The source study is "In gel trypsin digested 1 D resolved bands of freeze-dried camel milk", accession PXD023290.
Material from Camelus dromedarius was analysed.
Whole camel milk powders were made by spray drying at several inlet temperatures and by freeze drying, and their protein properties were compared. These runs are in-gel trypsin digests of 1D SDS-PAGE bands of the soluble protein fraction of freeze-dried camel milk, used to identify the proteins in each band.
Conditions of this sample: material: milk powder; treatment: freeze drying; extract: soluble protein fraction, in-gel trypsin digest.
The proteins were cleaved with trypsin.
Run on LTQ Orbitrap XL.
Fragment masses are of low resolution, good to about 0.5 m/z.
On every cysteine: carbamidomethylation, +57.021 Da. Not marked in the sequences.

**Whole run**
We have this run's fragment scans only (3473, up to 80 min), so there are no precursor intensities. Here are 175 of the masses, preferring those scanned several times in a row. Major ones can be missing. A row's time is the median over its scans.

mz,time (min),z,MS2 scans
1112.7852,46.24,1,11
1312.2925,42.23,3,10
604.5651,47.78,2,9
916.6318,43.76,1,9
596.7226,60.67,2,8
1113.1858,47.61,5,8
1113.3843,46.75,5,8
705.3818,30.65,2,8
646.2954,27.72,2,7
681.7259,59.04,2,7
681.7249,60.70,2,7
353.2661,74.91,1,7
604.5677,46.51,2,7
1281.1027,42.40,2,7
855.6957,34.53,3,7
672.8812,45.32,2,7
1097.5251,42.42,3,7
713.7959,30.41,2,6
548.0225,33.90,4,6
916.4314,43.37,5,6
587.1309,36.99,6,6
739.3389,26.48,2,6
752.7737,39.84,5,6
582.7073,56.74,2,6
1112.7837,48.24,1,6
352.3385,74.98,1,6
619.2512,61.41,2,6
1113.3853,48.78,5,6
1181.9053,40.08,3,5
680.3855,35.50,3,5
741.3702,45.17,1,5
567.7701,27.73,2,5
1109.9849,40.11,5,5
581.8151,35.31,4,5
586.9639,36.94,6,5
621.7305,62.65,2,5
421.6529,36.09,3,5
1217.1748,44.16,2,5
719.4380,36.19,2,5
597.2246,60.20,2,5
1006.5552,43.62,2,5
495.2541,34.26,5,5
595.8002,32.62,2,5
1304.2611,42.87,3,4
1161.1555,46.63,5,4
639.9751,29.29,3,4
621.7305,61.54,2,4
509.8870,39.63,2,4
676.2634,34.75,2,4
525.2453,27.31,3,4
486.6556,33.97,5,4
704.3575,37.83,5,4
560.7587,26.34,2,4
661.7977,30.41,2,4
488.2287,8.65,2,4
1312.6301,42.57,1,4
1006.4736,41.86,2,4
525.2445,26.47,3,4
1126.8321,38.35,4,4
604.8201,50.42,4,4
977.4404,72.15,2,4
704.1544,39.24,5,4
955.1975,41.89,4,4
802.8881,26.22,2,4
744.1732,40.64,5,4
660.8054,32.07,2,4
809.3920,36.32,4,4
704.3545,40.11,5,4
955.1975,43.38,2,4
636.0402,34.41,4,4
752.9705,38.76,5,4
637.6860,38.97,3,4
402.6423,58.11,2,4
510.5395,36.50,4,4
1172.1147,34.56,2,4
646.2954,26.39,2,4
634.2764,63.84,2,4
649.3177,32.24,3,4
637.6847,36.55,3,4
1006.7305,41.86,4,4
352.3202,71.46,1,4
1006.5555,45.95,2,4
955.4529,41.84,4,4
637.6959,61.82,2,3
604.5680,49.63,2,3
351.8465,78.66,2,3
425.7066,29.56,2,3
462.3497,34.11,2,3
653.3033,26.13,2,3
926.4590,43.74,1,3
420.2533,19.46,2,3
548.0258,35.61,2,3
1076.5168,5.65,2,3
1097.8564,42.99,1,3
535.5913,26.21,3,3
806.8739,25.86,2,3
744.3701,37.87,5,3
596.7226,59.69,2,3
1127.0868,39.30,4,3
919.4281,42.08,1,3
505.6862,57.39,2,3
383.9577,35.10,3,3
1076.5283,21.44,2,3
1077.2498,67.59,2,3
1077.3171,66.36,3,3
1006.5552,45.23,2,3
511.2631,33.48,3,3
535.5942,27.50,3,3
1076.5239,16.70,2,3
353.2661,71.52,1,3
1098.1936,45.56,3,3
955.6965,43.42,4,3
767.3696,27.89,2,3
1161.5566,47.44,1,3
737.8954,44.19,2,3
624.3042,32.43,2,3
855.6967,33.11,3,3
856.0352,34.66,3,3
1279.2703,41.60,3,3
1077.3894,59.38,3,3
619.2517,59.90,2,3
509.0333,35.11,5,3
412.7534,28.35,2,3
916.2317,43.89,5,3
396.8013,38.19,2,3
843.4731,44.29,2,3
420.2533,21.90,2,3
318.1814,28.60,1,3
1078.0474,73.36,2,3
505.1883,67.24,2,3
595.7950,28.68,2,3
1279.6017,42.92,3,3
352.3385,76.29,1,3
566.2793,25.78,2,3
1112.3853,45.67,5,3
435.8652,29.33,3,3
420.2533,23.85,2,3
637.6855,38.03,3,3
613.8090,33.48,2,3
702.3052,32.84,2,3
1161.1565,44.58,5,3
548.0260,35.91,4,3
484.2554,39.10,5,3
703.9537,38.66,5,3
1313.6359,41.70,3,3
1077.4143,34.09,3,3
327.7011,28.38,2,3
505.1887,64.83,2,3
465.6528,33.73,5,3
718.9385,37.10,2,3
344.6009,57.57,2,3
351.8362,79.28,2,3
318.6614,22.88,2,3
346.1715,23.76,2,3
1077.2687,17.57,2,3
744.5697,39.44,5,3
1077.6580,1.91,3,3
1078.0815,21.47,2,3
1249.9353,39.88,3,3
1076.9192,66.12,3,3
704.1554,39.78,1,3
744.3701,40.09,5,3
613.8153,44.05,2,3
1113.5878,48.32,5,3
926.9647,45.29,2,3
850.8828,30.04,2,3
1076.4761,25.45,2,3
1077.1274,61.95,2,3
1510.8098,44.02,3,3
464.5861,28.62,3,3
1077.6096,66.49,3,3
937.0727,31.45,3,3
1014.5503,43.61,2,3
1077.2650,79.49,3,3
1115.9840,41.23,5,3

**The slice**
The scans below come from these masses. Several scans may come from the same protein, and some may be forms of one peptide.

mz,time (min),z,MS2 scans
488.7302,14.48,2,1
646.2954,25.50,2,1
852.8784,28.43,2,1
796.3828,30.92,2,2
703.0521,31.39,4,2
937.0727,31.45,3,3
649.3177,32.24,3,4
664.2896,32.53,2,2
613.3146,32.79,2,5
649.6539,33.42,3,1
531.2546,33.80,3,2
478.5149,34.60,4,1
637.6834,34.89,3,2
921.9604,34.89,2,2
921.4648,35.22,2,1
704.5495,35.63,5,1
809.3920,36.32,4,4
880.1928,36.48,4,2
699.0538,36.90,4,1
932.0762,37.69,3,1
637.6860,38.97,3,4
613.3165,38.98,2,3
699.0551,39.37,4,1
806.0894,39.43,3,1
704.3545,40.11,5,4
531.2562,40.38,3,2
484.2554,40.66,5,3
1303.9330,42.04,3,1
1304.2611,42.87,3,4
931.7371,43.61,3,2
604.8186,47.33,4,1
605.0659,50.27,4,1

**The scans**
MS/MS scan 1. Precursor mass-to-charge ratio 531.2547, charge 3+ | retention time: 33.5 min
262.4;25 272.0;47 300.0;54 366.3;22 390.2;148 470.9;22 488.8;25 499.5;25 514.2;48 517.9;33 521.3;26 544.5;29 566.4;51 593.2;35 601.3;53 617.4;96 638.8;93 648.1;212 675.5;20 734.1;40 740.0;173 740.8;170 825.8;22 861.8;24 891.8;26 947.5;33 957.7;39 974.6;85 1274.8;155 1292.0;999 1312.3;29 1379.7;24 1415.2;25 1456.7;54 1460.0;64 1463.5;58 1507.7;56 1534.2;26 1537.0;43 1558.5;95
Assignments: 262.4 -> y2 | 366.3 -> b5²⁺ | 390.2 -> y3 | 566.4 -> y9²⁺ | 601.3 -> b9²⁺ | 617.4 -> y5 | 974.6 -> b7 | 1292.0 -> y10
Assignment: IWCRDNENLQSR selected as M+1
ID confidence: confident, 98%
Other contenders: nothing close

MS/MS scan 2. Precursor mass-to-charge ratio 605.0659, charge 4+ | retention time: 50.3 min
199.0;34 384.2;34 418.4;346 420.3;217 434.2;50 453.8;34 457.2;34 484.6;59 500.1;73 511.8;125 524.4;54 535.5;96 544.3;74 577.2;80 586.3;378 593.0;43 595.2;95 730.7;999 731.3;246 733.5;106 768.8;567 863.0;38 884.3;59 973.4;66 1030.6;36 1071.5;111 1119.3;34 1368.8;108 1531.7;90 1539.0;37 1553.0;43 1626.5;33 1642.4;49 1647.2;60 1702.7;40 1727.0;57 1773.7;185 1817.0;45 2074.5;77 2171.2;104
Assignments: 457.2 -> y11³⁺ | 500.1 -> y8²⁺ | 511.8 -> y12³⁺ | 524.4 -> b9²⁺ | 535.5 -> y9²⁺ | 730.7 -> y18³⁺ | 733.5 -> y6 | 973.4 -> y16²⁺ | 1030.6 -> b9-NH3 | 1368.8 -> y11 | 1531.7 -> y12 | 1647.2 -> y13 | 1817.0 -> y15 | 2171.2 -> y18-H2O
Assignment: ILDKEGIDYWLAHKPLCSEK selected as M+2
ID confidence: confident, 99%
Other contenders: nothing close

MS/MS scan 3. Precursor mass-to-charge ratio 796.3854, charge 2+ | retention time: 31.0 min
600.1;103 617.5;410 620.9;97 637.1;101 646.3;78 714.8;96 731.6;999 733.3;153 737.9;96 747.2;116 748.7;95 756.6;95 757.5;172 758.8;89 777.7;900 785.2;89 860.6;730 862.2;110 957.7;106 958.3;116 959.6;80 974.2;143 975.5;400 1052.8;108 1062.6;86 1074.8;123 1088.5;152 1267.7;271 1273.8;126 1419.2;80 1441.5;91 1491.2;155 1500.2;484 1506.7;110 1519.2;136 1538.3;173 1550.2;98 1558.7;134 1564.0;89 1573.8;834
Assignments: 617.5 -> y5 | 646.3 -> y10²⁺ | 731.6 -> b5 | 860.6 -> y7 | 957.7 -> y8-H2O or b7-NH3 | 975.5 -> y8 | 1088.5 -> b8
Assignment: IWCRDNENLQSR selected as M+1
ID confidence: likely, 75%
Other contenders: anything else, unlikely, 25%

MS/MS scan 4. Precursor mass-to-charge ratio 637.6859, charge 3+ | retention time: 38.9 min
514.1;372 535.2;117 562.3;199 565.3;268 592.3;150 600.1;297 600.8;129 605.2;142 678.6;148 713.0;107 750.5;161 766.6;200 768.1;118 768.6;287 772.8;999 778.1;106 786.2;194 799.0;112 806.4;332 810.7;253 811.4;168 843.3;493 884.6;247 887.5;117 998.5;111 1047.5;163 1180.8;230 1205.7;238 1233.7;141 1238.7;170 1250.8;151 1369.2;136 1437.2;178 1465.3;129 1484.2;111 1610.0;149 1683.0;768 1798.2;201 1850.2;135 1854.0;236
Assignments: 514.1 -> y8²⁺ | 565.3 -> y5 | 600.1 -> y15³⁺ | 678.6 -> y6 | 778.1 -> b13²⁺ | 843.3 -> y14²⁺ | 884.6 -> b8 | 1047.5 -> b9 | 1233.7 -> b10 | 1238.7 -> y10-NH3 | 1683.0 -> b14 | 1798.2 -> y15
Assignment: ILDKEGIDYWLAHKPL
ID confidence: confident, 99%
Other contenders: nothing close

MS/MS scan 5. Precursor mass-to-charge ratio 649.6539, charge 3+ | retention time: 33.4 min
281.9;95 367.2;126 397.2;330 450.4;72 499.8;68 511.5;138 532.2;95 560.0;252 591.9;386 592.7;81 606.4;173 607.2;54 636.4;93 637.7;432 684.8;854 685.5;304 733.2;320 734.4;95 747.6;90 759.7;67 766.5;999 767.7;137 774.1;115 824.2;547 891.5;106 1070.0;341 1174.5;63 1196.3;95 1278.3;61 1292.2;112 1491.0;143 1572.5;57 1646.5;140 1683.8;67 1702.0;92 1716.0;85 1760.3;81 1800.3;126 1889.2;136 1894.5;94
Assignments: 367.2 -> y6²⁺ | 397.2 -> b4-H2O | 499.8 -> y8²⁺ | 511.5 -> y12³⁺ | 591.9 -> y10²⁺ | 606.4 -> y15³⁺ | 636.4 -> y5 | 684.8 -> y11²⁺ | 733.2 -> y6 | 766.5 -> y12²⁺ | 824.2 -> y13²⁺ | 891.5 -> b15-H2O²⁺ | 1070.0 -> y9
Assignment: EGIDYWLAHKPLCSEK selected as M+1
ID confidence: confident, 99%
Other contenders: nothing close

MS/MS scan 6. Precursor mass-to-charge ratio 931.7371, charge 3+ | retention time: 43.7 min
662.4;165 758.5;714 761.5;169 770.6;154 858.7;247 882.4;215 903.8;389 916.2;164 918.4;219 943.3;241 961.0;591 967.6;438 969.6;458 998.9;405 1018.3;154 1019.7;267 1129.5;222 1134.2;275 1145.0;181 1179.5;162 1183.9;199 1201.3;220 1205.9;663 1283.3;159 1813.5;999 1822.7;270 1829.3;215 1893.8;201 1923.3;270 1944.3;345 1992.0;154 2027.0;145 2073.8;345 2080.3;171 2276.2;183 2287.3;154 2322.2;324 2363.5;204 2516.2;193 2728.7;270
Assignments: 761.5 -> y13-H2O²⁺ | 770.6 -> y13²⁺ | 903.8 -> b15-H2O²⁺ | 1179.5 -> y10-NH3 | 1283.3 -> y21²⁺
Assignment: NICDISCDKFLDDDLTDDKMCAK selected as M+1
ID confidence: possible, 60%
Other contenders: anything else, possible, 40%

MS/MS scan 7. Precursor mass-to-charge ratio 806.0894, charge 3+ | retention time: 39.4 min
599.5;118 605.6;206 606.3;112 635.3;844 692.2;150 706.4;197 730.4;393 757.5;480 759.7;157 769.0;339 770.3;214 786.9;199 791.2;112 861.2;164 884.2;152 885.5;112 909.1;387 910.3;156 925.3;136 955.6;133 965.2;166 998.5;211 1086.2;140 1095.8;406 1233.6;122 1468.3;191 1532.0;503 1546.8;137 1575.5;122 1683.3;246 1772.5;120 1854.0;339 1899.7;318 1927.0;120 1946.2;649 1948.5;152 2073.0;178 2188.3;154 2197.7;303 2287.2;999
Assignments: 599.5 -> b5 | 692.2 -> y17³⁺ | 730.4 -> y18³⁺ | 757.5 -> b19³⁺ or y12-H2O²⁺ | 769.0 -> b13-H2O²⁺ | 861.2 -> y7 | 909.1 -> y15²⁺ | 998.5 -> y8 | 1086.2 -> y18-H2O²⁺ | 1233.6 -> b10 | 1532.0 -> y12 | 1946.2 -> y16
Assignment: ILDKEGIDYWLAHKPLCSEK selected as M+1
ID confidence: likely, 80%
Other contenders: anything else, unlikely, 20%

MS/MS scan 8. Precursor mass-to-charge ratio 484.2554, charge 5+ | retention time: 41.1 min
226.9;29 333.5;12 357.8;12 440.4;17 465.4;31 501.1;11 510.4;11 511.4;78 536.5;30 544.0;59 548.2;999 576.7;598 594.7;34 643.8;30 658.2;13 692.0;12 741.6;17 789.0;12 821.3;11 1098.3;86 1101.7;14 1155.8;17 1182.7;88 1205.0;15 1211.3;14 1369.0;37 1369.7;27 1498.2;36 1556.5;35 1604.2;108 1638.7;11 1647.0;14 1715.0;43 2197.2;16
Assignments: 511.4 -> y12³⁺ | 1182.7 -> y10 | 1369.0 -> y11 | 1647.0 -> y13
Assignment: ILDKEGIDYWLAHKPLCSEK selected as M+2
ID confidence: likely, 75%
Other contenders: anything else, unlikely, 25%

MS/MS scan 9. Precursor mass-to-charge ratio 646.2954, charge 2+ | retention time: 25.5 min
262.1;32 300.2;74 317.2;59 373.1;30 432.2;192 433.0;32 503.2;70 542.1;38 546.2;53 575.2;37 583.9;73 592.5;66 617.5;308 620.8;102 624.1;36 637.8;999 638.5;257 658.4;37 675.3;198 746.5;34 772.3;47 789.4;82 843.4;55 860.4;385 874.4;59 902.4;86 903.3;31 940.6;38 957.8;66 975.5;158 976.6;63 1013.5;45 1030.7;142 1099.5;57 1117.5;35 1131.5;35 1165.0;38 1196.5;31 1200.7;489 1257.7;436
Assignments: 262.1 -> y2 | 300.2 -> b2-NH3 | 317.2 -> b2 | 373.1 -> y3-NH3 | 432.2 -> b3 | 503.2 -> y4 | 546.2 -> b4 | 617.5 -> y5 | 658.4 -> b5-NH3 | 675.3 -> b5 | 746.5 -> y6 | 772.3 -> b6-NH3 | 789.4 -> b6 | 843.4 -> y7-NH3 | 860.4 -> y7 | 874.4 -> a7 | 902.4 -> b7 | 903.3 -> b7 M+1 | 975.5 -> y8 | 976.6 -> y8 M+1 | 1013.5 -> b8-NH3 | 1030.7 -> b8 | 1099.5 -> b9-H2O | 1117.5 -> b9 | 1131.5 -> y9
Assignment: CRDNENLQSR
ID confidence: confident, 99%
Other contenders: nothing close

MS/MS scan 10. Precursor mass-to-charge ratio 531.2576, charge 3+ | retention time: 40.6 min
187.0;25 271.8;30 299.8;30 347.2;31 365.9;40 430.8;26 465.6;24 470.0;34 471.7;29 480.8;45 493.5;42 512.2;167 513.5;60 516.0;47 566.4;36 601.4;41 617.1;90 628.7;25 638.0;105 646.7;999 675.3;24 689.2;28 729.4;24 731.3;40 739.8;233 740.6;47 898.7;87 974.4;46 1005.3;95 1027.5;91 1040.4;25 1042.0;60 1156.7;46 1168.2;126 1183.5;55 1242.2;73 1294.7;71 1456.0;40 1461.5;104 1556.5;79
Assignments: 430.8 -> y7²⁺ | 493.5 -> y11³⁺ | 566.4 -> y9²⁺ | 601.4 -> b9²⁺ | 617.1 -> y5 | 646.7 -> y10²⁺ | 729.4 -> y6-NH3 | 731.3 -> b5 | 739.8 -> y11²⁺ | 974.4 -> b7 | 1183.5 -> b9-H2O
Assignment: IWCRDNENLQSR selected as M+1
ID confidence: confident, 99%
Other contenders: nothing close

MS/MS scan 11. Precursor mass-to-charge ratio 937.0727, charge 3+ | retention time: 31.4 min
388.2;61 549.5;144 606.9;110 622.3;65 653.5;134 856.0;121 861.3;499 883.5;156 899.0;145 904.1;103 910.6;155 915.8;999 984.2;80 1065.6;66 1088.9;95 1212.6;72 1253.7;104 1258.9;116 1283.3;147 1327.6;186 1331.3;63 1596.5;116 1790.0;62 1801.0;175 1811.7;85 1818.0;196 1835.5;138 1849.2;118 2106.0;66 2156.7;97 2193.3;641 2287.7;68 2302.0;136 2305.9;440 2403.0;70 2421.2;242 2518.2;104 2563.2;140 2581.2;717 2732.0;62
Assignments: 388.2 -> b3 | 549.5 -> y9²⁺ | 606.9 -> y10²⁺ | 653.5 -> y5 | 861.3 -> y21³⁺ | 883.5 -> y7 | 899.0 -> y22³⁺ | 904.1 -> b15-H2O²⁺ | 915.8 -> y15²⁺ | 984.2 -> y8 | 1212.6 -> y10 | 1253.7 -> b10 | 1327.6 -> y11 | 1596.5 -> b13 | 2106.0 -> y17 | 2193.3 -> y18 | 2305.9 -> y19 | 2421.2 -> y20 | 2563.2 -> y21-H2O or a21 | 2581.2 -> y21
Assignment: NICDISCDKFLDDDLTDDKM[+15.9949]CAK selected as M+1
ID confidence: confident, 99%
Other contenders: nothing close

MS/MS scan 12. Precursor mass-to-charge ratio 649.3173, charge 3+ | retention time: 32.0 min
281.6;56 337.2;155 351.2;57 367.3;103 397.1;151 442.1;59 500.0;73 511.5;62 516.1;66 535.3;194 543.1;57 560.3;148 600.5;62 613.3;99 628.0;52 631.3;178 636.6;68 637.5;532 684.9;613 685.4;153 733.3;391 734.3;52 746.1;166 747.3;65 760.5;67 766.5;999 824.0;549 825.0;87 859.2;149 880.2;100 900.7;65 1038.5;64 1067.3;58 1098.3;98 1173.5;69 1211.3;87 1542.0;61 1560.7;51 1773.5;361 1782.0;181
Assignments: 367.3 -> y6²⁺ | 397.1 -> b4-H2O | 500.0 -> y8²⁺ | 511.5 -> y12³⁺ | 535.3 -> y9²⁺ | 543.1 -> b9²⁺ | 560.3 -> b5-H2O | 684.9 -> y11²⁺ | 733.3 -> y6 | 734.3 -> y6 M+1 | 747.3 -> b6-NH3 | 766.5 -> y12²⁺ | 824.0 -> y13²⁺ | 880.2 -> y14²⁺
Assignment: EGIDYWLAHKPLCSEK
ID confidence: confident, 99%
Other contenders: nothing close

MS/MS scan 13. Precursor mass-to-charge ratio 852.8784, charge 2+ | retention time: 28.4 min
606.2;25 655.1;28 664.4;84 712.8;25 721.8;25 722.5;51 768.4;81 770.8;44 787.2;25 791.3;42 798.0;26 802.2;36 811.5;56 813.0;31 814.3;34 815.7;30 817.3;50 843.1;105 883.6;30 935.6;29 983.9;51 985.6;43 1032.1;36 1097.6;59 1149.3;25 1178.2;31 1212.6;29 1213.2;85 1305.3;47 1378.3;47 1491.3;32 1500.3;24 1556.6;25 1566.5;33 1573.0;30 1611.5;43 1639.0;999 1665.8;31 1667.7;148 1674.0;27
Assignments: 606.2 -> b5 | 664.4 -> y11²⁺ | 721.8 -> y12²⁺ | 768.4 -> y6 | 802.2 -> b7-H2O | 843.1 -> precursor-H2O²⁺ | 1097.6 -> y9 | 1212.6 -> y10 | 1556.6 -> b13
Assignment: FLDDDLTDDKM[+15.9949]CAK selected as M+2
ID confidence: confident, 99%
Other contenders: nothing close

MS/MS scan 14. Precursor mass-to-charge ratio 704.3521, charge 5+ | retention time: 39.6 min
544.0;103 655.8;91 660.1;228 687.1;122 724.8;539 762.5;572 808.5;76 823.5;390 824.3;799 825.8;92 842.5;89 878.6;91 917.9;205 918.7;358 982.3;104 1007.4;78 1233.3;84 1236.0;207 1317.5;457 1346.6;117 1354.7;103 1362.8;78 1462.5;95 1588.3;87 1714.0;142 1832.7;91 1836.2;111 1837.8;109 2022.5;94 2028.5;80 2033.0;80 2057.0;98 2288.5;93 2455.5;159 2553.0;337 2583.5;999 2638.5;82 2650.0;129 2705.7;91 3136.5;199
Assignments: 724.8 -> y17³⁺ | 762.5 -> y18³⁺ | 824.3 -> y19³⁺ | 878.6 -> y20³⁺ or y6 | 917.9 -> y14²⁺ | 982.3 -> y15²⁺ | 1007.4 -> y7 | 1233.3 -> b10 | 1236.0 -> y19²⁺ | 1317.5 -> y20²⁺ | 1346.6 -> b11 | 1588.3 -> y25²⁺
Assignment: ILDKEGIDYWLAHKPLCSEKLEQWQCEK selected as M+1
ID confidence: probable, 85%
Other contenders: anything else, unlikely, 15%

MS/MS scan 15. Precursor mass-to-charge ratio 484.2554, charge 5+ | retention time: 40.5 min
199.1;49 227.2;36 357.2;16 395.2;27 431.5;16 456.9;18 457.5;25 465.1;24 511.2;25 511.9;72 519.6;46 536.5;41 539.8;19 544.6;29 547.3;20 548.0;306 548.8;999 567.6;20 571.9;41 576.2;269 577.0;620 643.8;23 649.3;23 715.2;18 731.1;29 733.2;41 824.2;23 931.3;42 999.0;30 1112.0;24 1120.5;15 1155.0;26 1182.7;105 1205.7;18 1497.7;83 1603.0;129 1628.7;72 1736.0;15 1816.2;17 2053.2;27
Assignments: 199.1 -> a2 | 227.2 -> b2 | 395.2 -> y10³⁺ | 511.2 -> y12³⁺ | 649.3 -> y16³⁺ | 733.2 -> y6 | 824.2 -> y13²⁺ | 1182.7 -> y10 | 1628.7 -> y13-H2O | 2053.2 -> b17
Assignment: ILDKEGIDYWLAHKPLCSEK selected as M+2
ID confidence: probable, 90%
Other contenders: nothing close

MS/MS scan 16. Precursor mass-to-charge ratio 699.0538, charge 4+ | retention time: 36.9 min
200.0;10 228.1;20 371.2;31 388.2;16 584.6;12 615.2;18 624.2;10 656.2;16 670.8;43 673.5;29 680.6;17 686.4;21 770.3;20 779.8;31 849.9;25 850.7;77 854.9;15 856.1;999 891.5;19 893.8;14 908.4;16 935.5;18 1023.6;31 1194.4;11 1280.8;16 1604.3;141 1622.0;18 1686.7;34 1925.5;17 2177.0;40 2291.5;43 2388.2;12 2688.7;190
Assignments: 228.1 -> b2 | 371.2 -> b3-NH3 | 388.2 -> b3 | 686.4 -> b6-NH3 | 770.3 -> y13²⁺ | 856.1 -> b14²⁺ or y21³⁺ | 1686.7 -> y14 | 2177.0 -> y18
Assignment: NICDISCDKFLDDDLTDDKMCAK selected as M+1
ID confidence: probable, 90%
Other contenders: nothing close

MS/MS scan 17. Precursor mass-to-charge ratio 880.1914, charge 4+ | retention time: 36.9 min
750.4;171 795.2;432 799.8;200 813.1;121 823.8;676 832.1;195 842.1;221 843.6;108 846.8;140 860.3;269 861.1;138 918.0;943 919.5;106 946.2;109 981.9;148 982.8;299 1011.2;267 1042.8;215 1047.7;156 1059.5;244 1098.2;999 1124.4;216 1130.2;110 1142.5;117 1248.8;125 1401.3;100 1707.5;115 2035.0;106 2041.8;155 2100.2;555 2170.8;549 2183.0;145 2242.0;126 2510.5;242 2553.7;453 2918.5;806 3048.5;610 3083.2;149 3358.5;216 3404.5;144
Assignments: 750.4 -> y5 | 799.8 -> b20³⁺ | 813.1 -> y12²⁺ | 842.1 -> b14²⁺ | 860.3 -> y6-H2O | 918.0 -> y14²⁺ | 981.9 -> y15²⁺ | 1047.7 -> b9 | 1059.5 -> y25³⁺ | 1124.4 -> b27³⁺ | 1142.5 -> y18²⁺ | 1248.8 -> y9 | 2100.2 -> y16 | 2170.8 -> y17 | 2510.5 -> b21 | 2918.5 -> y23
Assignment: ILDKEGIDYWLAHKPLCSEKLEQWQCEK selected as M+1
ID confidence: confident, 99%
Other contenders: nothing close

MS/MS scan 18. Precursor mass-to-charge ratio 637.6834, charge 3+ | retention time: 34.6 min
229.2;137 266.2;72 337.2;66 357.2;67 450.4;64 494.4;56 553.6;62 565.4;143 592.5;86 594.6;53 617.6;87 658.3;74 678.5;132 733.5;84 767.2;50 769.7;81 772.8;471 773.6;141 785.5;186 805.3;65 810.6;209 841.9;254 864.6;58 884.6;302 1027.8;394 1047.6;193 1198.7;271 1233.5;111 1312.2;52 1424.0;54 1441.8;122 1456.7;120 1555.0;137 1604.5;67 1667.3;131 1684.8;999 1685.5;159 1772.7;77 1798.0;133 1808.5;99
The same precursor as scan 4, but 4 min earlier. Recurring here: that scan's b8, b9, b10, y5, y6 and y15.
Assignments: 229.2 -> y2 | 357.2 -> y3 | 494.4 -> y4 | 565.4 -> y5 | 617.6 -> b10²⁺ | 678.5 -> y6 | 769.7 -> b7 or b13-NH3²⁺ | 785.5 -> y13²⁺ | 841.9 -> b14²⁺ | 864.6 -> y7 | 884.6 -> b8 | 1027.8 -> y8 | 1047.6 -> b9 | 1233.5 -> b10 | 1424.0 -> y12-H2O | 1441.8 -> y12 | 1555.0 -> b13 | 1684.8 -> y14 | 1798.0 -> y15
Assignment: ILDKEGIDYWLAHKPL
ID confidence: confident, 99%
Other contenders: nothing close

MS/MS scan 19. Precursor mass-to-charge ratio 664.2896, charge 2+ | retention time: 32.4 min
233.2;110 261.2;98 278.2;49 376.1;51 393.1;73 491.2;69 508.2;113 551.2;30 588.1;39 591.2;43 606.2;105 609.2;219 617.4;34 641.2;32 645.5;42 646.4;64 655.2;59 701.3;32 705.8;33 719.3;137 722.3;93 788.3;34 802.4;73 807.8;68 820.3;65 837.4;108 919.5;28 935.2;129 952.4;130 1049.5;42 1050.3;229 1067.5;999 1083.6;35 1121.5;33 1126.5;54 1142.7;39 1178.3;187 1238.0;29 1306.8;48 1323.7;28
Assignments: 233.2 -> a2 | 261.2 -> b2 | 278.2 -> y2 | 393.1 -> y3 | 491.2 -> b4 | 508.2 -> y4 | 588.1 -> b5-H2O | 591.2 -> y5-H2O | 606.2 -> b5 | 609.2 -> y5 | 655.2 -> precursor-H2O²⁺ | 701.3 -> b6-H2O | 719.3 -> b6 | 722.3 -> y6 | 802.4 -> b7-H2O | 837.4 -> y7 | 935.2 -> b8 | 952.4 -> y8 | 1049.5 -> y9-H2O | 1050.3 -> b9 | 1067.5 -> y9
Assignment: FLDDDLTDDKM
ID confidence: confident, 99%
Other contenders: nothing close

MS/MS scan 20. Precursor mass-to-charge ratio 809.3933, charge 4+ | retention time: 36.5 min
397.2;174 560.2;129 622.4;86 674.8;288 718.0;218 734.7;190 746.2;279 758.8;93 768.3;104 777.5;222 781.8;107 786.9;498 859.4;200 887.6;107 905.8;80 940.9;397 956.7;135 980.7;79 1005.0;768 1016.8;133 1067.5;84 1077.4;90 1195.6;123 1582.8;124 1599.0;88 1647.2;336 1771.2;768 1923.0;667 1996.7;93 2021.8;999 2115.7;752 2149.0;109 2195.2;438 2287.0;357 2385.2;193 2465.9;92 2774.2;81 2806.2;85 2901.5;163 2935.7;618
Assignments: 397.2 -> b4-H2O | 560.2 -> b5-H2O | 622.4 -> y4 | 718.0 -> y10²⁺ | 746.2 -> b6-H2O | 859.4 -> b7-H2O | 905.8 -> y13²⁺ | 940.9 -> y21³⁺ | 1016.8 -> y23³⁺ | 1067.5 -> b9-H2O | 1077.4 -> b18-NH3²⁺ | 1195.6 -> b10-H2O | 2149.0 -> y16 | 2901.5 -> b23
Assignment: EGIDYWLAHKPLCSEKLEQWQCEKW selected as M+1
ID confidence: probable, 90%
Other contenders: nothing close

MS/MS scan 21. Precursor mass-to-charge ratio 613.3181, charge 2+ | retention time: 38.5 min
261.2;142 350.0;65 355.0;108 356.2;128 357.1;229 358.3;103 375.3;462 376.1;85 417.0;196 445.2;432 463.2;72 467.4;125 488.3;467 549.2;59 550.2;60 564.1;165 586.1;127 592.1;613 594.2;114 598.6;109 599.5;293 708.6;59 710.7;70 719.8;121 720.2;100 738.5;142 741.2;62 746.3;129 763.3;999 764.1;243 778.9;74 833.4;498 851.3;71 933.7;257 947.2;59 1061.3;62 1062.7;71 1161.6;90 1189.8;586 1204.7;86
Assignments: 261.2 -> y2 | 350.0 -> b3 | 358.3 -> y3-NH3 | 375.3 -> y3 | 445.2 -> b4-H2O | 463.2 -> b4 | 467.4 -> y8²⁺ | 488.3 -> y4 | 549.2 -> y9²⁺ | 599.5 -> y5-NH3 | 720.2 -> b6-H2O | 738.5 -> b6 | 746.3 -> y6-NH3 | 763.3 -> y6 | 833.4 -> b7-H2O | 851.3 -> b7 | 933.7 -> y8 | 1062.7 -> b9-NH3
Assignment: EYGLFQINNK
ID confidence: confident, 99%
Other contenders: nothing close

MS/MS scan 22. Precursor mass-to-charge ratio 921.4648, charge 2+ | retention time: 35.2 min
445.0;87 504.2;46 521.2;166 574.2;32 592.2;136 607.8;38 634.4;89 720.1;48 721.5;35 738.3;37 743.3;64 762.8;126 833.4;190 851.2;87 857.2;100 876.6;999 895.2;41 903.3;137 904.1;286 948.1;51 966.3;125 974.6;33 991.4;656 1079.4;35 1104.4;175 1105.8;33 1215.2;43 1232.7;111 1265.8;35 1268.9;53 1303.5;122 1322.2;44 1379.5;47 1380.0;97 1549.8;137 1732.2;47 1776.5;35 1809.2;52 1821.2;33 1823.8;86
Against scan 21, the neutral mass is about 616.29 Da heavier. Recurring here: that scan's b6 and b7. Moved by the same mass: that scan's b3 to 966.3 (b8 here), y3 to 991.4 (y7 here), y4 to 1104.4 (y8 here), y6 to 1380.0 (y10 here), y8 to 1549.8 (y12 here).
Assignments: 445.0 -> b4-H2O | 504.2 -> y3-NH3 | 521.2 -> y3 | 592.2 -> b5-H2O | 634.4 -> y4 | 721.5 -> b6-NH3 | 738.3 -> b6 | 833.4 -> b7-H2O | 851.2 -> b7 | 857.2 -> y13²⁺ | 876.6 -> y6 | 966.3 -> b8 | 974.6 -> y7-NH3 | 991.4 -> y7 | 1104.4 -> y8 | 1232.7 -> y9 | 1380.0 -> y10 | 1549.8 -> y12
Assignment: EYGLFQIN[+0.9840]NKIWCR
ID confidence: probable, 85%
Other contenders: anything else, unlikely, 15%

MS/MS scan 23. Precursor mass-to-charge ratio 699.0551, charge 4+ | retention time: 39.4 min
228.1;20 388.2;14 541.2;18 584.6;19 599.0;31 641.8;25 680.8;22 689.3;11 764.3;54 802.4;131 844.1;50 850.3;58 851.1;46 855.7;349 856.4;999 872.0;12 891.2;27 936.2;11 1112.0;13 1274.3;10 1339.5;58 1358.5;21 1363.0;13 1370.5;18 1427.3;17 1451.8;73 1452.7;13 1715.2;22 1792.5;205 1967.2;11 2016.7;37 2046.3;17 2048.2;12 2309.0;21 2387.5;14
Assignments: 228.1 -> b2 | 388.2 -> b3 | 599.0 -> y10²⁺ | 764.3 -> y19³⁺ | 802.4 -> y20³⁺ | 844.1 -> y14²⁺ | 850.3 -> y7-NH3 | 855.7 -> y21³⁺ | 856.4 -> b14²⁺ | 1339.5 -> y22²⁺
Assignment: NICDISCDKFLDDDLTDDKMCAK selected as M+1
ID confidence: probable, 90%
Other contenders: nothing close

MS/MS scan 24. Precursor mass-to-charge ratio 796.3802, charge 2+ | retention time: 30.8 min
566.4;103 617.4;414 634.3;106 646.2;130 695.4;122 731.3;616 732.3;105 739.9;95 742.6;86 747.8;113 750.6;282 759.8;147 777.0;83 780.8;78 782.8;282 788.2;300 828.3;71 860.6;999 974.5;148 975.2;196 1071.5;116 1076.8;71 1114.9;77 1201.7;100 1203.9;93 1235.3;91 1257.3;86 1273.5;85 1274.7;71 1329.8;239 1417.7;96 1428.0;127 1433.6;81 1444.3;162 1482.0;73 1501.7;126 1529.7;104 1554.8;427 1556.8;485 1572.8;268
Assignments: 566.4 -> y9²⁺ | 617.4 -> y5 | 646.2 -> y10²⁺ | 731.3 -> b5 | 732.3 -> b5 M+1 | 828.3 -> b6-NH3 | 860.6 -> y7 | 974.5 -> b7 | 1071.5 -> b8-NH3 | 1201.7 -> b9 | 1329.8 -> b10
Assignment: IWCRDNENLQSR selected as M+1
ID confidence: confident, 99%
Other contenders: nothing close

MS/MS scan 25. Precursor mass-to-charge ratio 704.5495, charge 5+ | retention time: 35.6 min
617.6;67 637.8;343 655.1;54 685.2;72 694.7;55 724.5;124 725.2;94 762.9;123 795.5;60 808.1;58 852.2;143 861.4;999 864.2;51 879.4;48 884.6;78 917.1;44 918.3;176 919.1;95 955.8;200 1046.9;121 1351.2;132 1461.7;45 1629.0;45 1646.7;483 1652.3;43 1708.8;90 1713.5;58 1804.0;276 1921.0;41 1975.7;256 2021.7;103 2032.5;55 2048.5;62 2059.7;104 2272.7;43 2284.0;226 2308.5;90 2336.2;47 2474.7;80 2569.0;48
Assignments: 617.6 -> b10²⁺ | 685.2 -> b17³⁺ | 724.5 -> y11-H2O²⁺ or y17³⁺ | 861.4 -> y6-H2O | 879.4 -> y6 | 884.6 -> b8 | 917.1 -> y21³⁺ | 918.3 -> y14²⁺ | 1646.7 -> y26²⁺
Assignment: ILDKEGIDYWLAHKPLCSEKLEQ[+0.9840]WQCEK selected as M+1
ID confidence: unlikely, 30%
Other contenders: ILDKEGIDYWLAHKPLCSEKLEQWQ[+0.9840]CEK selected as M+1, unlikely, 25%; anything else, possible, 45%

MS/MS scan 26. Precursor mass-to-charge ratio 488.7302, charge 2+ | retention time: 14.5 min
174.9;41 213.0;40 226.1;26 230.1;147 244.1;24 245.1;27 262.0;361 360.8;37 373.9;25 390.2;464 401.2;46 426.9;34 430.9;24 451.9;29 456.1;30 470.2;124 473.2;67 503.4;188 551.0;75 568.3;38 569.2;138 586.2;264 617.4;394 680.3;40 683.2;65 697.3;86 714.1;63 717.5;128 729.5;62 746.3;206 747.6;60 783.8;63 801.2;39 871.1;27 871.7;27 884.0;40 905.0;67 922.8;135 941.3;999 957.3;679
Assignments: 174.9 -> y1 | 213.0 -> b2-NH3 | 230.1 -> b2 | 244.1 -> y2-H2O | 245.1 -> y2-NH3 | 262.0 -> y2 | 373.9 -> y6²⁺ | 390.2 -> y3 | 430.9 -> y7²⁺ | 456.1 -> b4-NH3 | 473.2 -> b4 | 503.4 -> y4 | 568.3 -> b5-H2O | 569.2 -> b5-NH3 | 586.2 -> b5 | 617.4 -> y5 | 697.3 -> b6-NH3 | 714.1 -> b6 | 746.3 -> y6 | 801.2 -> b7
Assignment: DNENLQSR selected as M+1
ID confidence: confident, 99%
Other contenders: nothing close

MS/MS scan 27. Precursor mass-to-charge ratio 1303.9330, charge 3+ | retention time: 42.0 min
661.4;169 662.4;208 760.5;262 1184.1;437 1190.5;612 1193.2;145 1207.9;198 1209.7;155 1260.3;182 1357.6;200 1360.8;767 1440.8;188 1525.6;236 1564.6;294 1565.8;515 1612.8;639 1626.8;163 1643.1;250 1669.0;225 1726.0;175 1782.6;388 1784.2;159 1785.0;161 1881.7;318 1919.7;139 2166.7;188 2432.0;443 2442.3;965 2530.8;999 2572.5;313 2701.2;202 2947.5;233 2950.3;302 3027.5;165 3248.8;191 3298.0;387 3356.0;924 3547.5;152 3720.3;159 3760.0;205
Assignments: 661.4 -> y6 | 760.5 -> y7 | 1190.5 -> y11 | 1193.2 -> b21²⁺ | 1207.9 -> y21²⁺ | 1357.6 -> y23²⁺ | 1360.8 -> b24²⁺ | 1525.6 -> y14 | 1564.6 -> y27²⁺ | 1612.8 -> y15 | 1669.0 -> b30²⁺ or y30-H2O²⁺ | 1726.0 -> b31²⁺ | 1782.6 -> b32²⁺ | 2442.3 -> b22 | 2950.3 -> b26 | 3547.5 -> b32-NH3
Assignment: DMN[+0.9840]GHGGITLAEWICIIFHMSGYDTETVVSNNGNR
ID confidence: probable, 85%
Other contenders: DMNGHGGITLAEWICIIFHMSGYDTETVVSNNGNR selected as M+1, unlikely, 5%

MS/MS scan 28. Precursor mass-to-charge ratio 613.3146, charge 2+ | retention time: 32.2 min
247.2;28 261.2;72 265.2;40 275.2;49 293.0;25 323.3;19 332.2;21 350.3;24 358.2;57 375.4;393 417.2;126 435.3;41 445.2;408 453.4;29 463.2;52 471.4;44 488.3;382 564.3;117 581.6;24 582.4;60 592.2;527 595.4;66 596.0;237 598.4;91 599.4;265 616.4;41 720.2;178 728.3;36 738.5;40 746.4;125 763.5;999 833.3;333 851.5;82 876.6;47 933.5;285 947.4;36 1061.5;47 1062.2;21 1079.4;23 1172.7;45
The same precursor as scan 21, but 6 min earlier. The peaks in common include that scan's b4, b6, b7, y2, y3, y4, y6 and y8.
Assignments: 261.2 -> y2 | 265.2 -> a2 | 275.2 -> b2-H2O | 332.2 -> b3-H2O | 350.3 -> b3 | 358.2 -> y3-NH3 | 375.4 -> y3 | 435.3 -> a4 | 445.2 -> b4-H2O | 463.2 -> b4 | 471.4 -> y4-NH3 | 488.3 -> y4 | 582.4 -> a5 | 598.4 -> y5-H2O | 599.4 -> y5-NH3 | 616.4 -> y5 | 738.5 -> b6 | 746.4 -> y6-NH3 | 763.5 -> y6 | 851.5 -> b7 | 876.6 -> y7 | 933.5 -> y8 | 947.4 -> b8-H2O | 1061.5 -> b9-H2O
Assignment: EYGLFQINNK
ID confidence: confident, 99%
Other contenders: nothing close

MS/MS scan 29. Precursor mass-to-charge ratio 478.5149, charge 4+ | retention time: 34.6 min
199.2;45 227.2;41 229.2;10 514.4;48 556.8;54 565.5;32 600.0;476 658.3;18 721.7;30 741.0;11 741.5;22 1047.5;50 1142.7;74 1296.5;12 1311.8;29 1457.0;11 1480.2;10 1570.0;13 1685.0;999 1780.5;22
Same neutral mass as scan 18, at another charge and at about the same time. Shared peaks include that scan's b9, y2, y5 and y14.
Assignments: 199.2 -> a2 | 227.2 -> b2 | 229.2 -> y2 | 514.4 -> y8²⁺ | 565.5 -> y5 | 600.0 -> y15³⁺ | 721.7 -> y12²⁺ | 741.5 -> a7 | 1047.5 -> b9 | 1142.7 -> y9 | 1570.0 -> y13 | 1685.0 -> y14
Assignment: ILDKEGIDYWLAHKPL
ID confidence: confident, 99%
Other contenders: nothing close

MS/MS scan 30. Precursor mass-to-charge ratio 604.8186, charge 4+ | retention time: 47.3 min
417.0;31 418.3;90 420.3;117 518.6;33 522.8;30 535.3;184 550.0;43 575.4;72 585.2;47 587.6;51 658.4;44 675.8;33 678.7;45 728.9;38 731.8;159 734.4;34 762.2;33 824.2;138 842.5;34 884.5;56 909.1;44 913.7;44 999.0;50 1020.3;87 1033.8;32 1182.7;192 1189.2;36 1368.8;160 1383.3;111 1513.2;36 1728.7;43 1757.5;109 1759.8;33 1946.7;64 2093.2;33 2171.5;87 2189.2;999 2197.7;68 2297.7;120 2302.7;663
Assignments: 535.3 -> y9²⁺ | 550.0 -> y13³⁺ | 587.6 -> y14³⁺ | 824.2 -> y13²⁺ | 884.5 -> b8 | 909.1 -> y15²⁺ | 1182.7 -> y10 | 1368.8 -> y11 | 1759.8 -> y14 | 2189.2 -> y18
Assignment: ILDKEGIDYWLAHKPLCSEK selected as M+1
ID confidence: confident, 99%
Other contenders: nothing close

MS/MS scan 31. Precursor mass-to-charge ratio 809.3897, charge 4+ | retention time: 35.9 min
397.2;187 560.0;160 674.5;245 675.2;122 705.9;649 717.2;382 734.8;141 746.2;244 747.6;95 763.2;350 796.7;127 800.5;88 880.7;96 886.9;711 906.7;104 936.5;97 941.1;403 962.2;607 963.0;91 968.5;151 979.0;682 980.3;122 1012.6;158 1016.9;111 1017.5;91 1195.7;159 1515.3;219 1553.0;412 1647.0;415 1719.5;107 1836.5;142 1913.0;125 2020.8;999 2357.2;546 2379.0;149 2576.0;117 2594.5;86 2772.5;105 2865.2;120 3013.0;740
Assignments: 397.2 -> b4-H2O | 674.5 -> y15³⁺ | 675.2 -> b17-H2O³⁺ | 717.2 -> y16³⁺ | 746.2 -> b6-H2O | 936.5 -> y6 | 962.2 -> y14²⁺ | 979.0 -> y22³⁺ | 1016.9 -> y23³⁺ | 1195.7 -> b10-H2O | 1515.3 -> b24²⁺ or y23-H2O²⁺ | 1553.0 -> y24²⁺ | 2020.8 -> y15 | 2357.2 -> y18 | 2772.5 -> b22
Assignment: EGIDYWLAHKPLCSEKLEQWQCEKW selected as M+1
ID confidence: probable, 90%
Other contenders: nothing close

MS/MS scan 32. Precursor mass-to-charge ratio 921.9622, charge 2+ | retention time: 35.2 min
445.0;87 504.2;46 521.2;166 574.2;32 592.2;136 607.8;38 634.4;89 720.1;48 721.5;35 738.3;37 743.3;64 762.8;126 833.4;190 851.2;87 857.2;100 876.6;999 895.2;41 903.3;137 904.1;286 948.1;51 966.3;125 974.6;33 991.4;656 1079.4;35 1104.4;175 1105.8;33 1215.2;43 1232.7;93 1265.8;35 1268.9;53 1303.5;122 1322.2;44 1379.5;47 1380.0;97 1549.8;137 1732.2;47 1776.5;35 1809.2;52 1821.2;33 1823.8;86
Assignments: 445.0 -> b4-H2O | 504.2 -> y3-NH3 | 521.2 -> y3 | 592.2 -> b5-H2O | 634.4 -> y4 | 721.5 -> b6-NH3 | 738.3 -> b6 | 833.4 -> b7-H2O | 851.2 -> b7 | 857.2 -> y13²⁺ | 876.6 -> y6 | 966.3 -> b8 | 974.6 -> y7-NH3 | 991.4 -> y7 | 1104.4 -> y8 | 1232.7 -> y9 | 1380.0 -> y10 | 1549.8 -> y12
Assignment: EYGLFQIN[+0.9840]NKIWCR selected as M+1
ID confidence: probable, 85%
Other contenders: anything else, unlikely, 15%

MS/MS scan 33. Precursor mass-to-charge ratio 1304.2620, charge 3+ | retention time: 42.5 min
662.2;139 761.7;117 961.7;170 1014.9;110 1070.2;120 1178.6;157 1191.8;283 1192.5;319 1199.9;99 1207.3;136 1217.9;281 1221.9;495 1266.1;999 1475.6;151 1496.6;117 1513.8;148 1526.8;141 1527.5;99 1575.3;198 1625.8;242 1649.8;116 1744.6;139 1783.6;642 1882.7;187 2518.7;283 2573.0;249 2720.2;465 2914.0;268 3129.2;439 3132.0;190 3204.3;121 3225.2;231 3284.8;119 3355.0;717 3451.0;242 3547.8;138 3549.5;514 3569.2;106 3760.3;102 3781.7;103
Assignments: 662.2 -> y6 | 961.7 -> y9 | 1014.9 -> y18²⁺ or b18²⁺ | 1178.6 -> b12-H2O | 1191.8 -> y11 | 1192.5 -> b21²⁺ | 1221.9 -> y33³⁺ | 1266.1 -> y34³⁺ | 1475.6 -> b26²⁺ | 1513.8 -> y26²⁺ | 1526.8 -> y14 | 1575.3 -> b28²⁺ | 1649.8 -> y29²⁺ | 1744.6 -> y16 | 2914.0 -> y25 | 3549.5 -> y32
Assignment: DMNGHGGITLAEWICIIFHMSGYDTETVVSNN[+0.9840]GNR selected as M+1
ID confidence: likely, 65%
Other contenders: DMNGHGGITLAEWICIIFHMSGYDTETVVSNNGN[+0.9840]R selected as M+1, unlikely, 15%; DMNGHGGITLAEWICIIFHMSGYDTETVVSN[+0.9840]NGNR selected as M+1, unlikely, 10%

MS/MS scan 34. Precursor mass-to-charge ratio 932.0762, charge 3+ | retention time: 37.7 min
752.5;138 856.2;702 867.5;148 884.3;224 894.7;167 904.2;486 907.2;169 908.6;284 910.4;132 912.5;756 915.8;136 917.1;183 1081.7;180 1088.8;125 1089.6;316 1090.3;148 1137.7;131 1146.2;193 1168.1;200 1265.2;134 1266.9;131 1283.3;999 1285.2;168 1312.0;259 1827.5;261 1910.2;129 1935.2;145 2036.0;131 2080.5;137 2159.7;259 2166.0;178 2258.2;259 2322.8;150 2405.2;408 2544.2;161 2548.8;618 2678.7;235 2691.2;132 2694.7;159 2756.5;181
Assignments: 752.5 -> y6 | 867.5 -> y7 | 904.2 -> b15-H2O²⁺ | 912.5 -> b15²⁺ | 1081.7 -> y9 | 1088.8 -> b9-H2O or y18²⁺ | 1283.3 -> y21²⁺ | 2405.2 -> y20
Assignment: NICDISCDKFLDDDLTDDKMCAK selected as M+2
ID confidence: probable, 90%
Other contenders: nothing close

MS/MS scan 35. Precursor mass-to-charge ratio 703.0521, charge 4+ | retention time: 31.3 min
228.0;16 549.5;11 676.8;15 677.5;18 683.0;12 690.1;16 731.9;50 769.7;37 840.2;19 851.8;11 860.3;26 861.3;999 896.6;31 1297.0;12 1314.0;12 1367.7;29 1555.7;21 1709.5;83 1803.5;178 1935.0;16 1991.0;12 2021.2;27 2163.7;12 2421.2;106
Assignments: 731.9 -> y18³⁺ | 861.3 -> y21³⁺ | 1555.7 -> y13 | 2421.2 -> y20
Assignment: NICDISCDKFLDDDLTDDKM[+15.9949]CAK selected as M+1
ID confidence: probable, 85%
Other contenders: N[+0.9840]ICDISCDKFLDDDLTDDKM[+15.9949]CAK, unlikely, 5%

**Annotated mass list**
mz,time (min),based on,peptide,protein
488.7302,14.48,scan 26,DNENLQSR selected as M+1,LALBA
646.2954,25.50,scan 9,CRDNENLQSR,LALBA
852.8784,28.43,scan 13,FLDDDLTDDKM[+15.9949]CAK selected as M+2,LALBA
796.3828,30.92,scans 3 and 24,IWCRDNENLQSR selected as M+1,LALBA
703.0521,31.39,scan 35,NICDISCDKFLDDDLTDDKM[+15.9949]CAK selected as M+1,LALBA
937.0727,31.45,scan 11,NICDISCDKFLDDDLTDDKM[+15.9949]CAK selected as M+1,LALBA
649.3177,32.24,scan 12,EGIDYWLAHKPLCSEK,LALBA
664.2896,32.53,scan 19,FLDDDLTDDKM,LALBA
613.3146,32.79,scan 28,EYGLFQINNK,LALBA
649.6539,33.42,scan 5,EGIDYWLAHKPLCSEK selected as M+1,LALBA
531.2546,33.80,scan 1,IWCRDNENLQSR selected as M+1,LALBA
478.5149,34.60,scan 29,ILDKEGIDYWLAHKPL,LALBA
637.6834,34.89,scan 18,ILDKEGIDYWLAHKPL,LALBA
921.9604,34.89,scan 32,EYGLFQIN[+0.9840]NKIWCR selected as M+1,LALBA
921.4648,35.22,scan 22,EYGLFQIN[+0.9840]NKIWCR,LALBA
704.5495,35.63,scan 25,ILDKEGIDYWLAHKPLCSEKLEQ[+0.9840]WQCEK selected as M+1 (only a guess),"LALBA, if the peptide is right"
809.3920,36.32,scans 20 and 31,EGIDYWLAHKPLCSEKLEQWQCEKW selected as M+1,LALBA
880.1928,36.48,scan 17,ILDKEGIDYWLAHKPLCSEKLEQWQCEK selected as M+1,LALBA
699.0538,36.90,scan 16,NICDISCDKFLDDDLTDDKMCAK selected as M+1,LALBA
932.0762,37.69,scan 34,NICDISCDKFLDDDLTDDKMCAK selected as M+2,LALBA
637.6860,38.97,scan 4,ILDKEGIDYWLAHKPL,LALBA
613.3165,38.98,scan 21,EYGLFQINNK,LALBA
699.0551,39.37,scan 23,NICDISCDKFLDDDLTDDKMCAK selected as M+1,LALBA
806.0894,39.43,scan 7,ILDKEGIDYWLAHKPLCSEK selected as M+1 (uncertain),"LALBA, if the peptide is right"
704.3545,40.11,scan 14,ILDKEGIDYWLAHKPLCSEKLEQWQCEK selected as M+1,LALBA
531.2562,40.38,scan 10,IWCRDNENLQSR selected as M+1,LALBA
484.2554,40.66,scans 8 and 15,ILDKEGIDYWLAHKPLCSEK selected as M+2,LALBA
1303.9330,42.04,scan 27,DMN[+0.9840]GHGGITLAEWICIIFHMSGYDTETVVSNNGNR,LALBA
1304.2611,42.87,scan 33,DMNGHGGITLAEWICIIFHMSGYDTETVVSNN[+0.9840]GNR selected as M+1 (uncertain),LALBA
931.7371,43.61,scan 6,NICDISCDKFLDDDLTDDKMCAK selected as M+1 (uncertain),"LALBA, if the peptide is right"
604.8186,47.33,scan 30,ILDKEGIDYWLAHKPLCSEK selected as M+1,LALBA
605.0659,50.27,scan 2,ILDKEGIDYWLAHKPLCSEK selected as M+2,LALBA

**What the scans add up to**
- Scans 1, 2, 4, 5, 9, 10, 11, 12, 13, 14, 15, 16, 17, 18, 19, 20, 21, 22, 23, 24, 26, 27, 28, 29, 30, 31, 32, 33, 34 and 35: 14 peptides of Alpha-lactalbumin (LALBA, P00710). These scans cover residues 14-93 and 95-123 of its 123 residues. Scans 3, 6, 7, 8 and 25 may belong here too.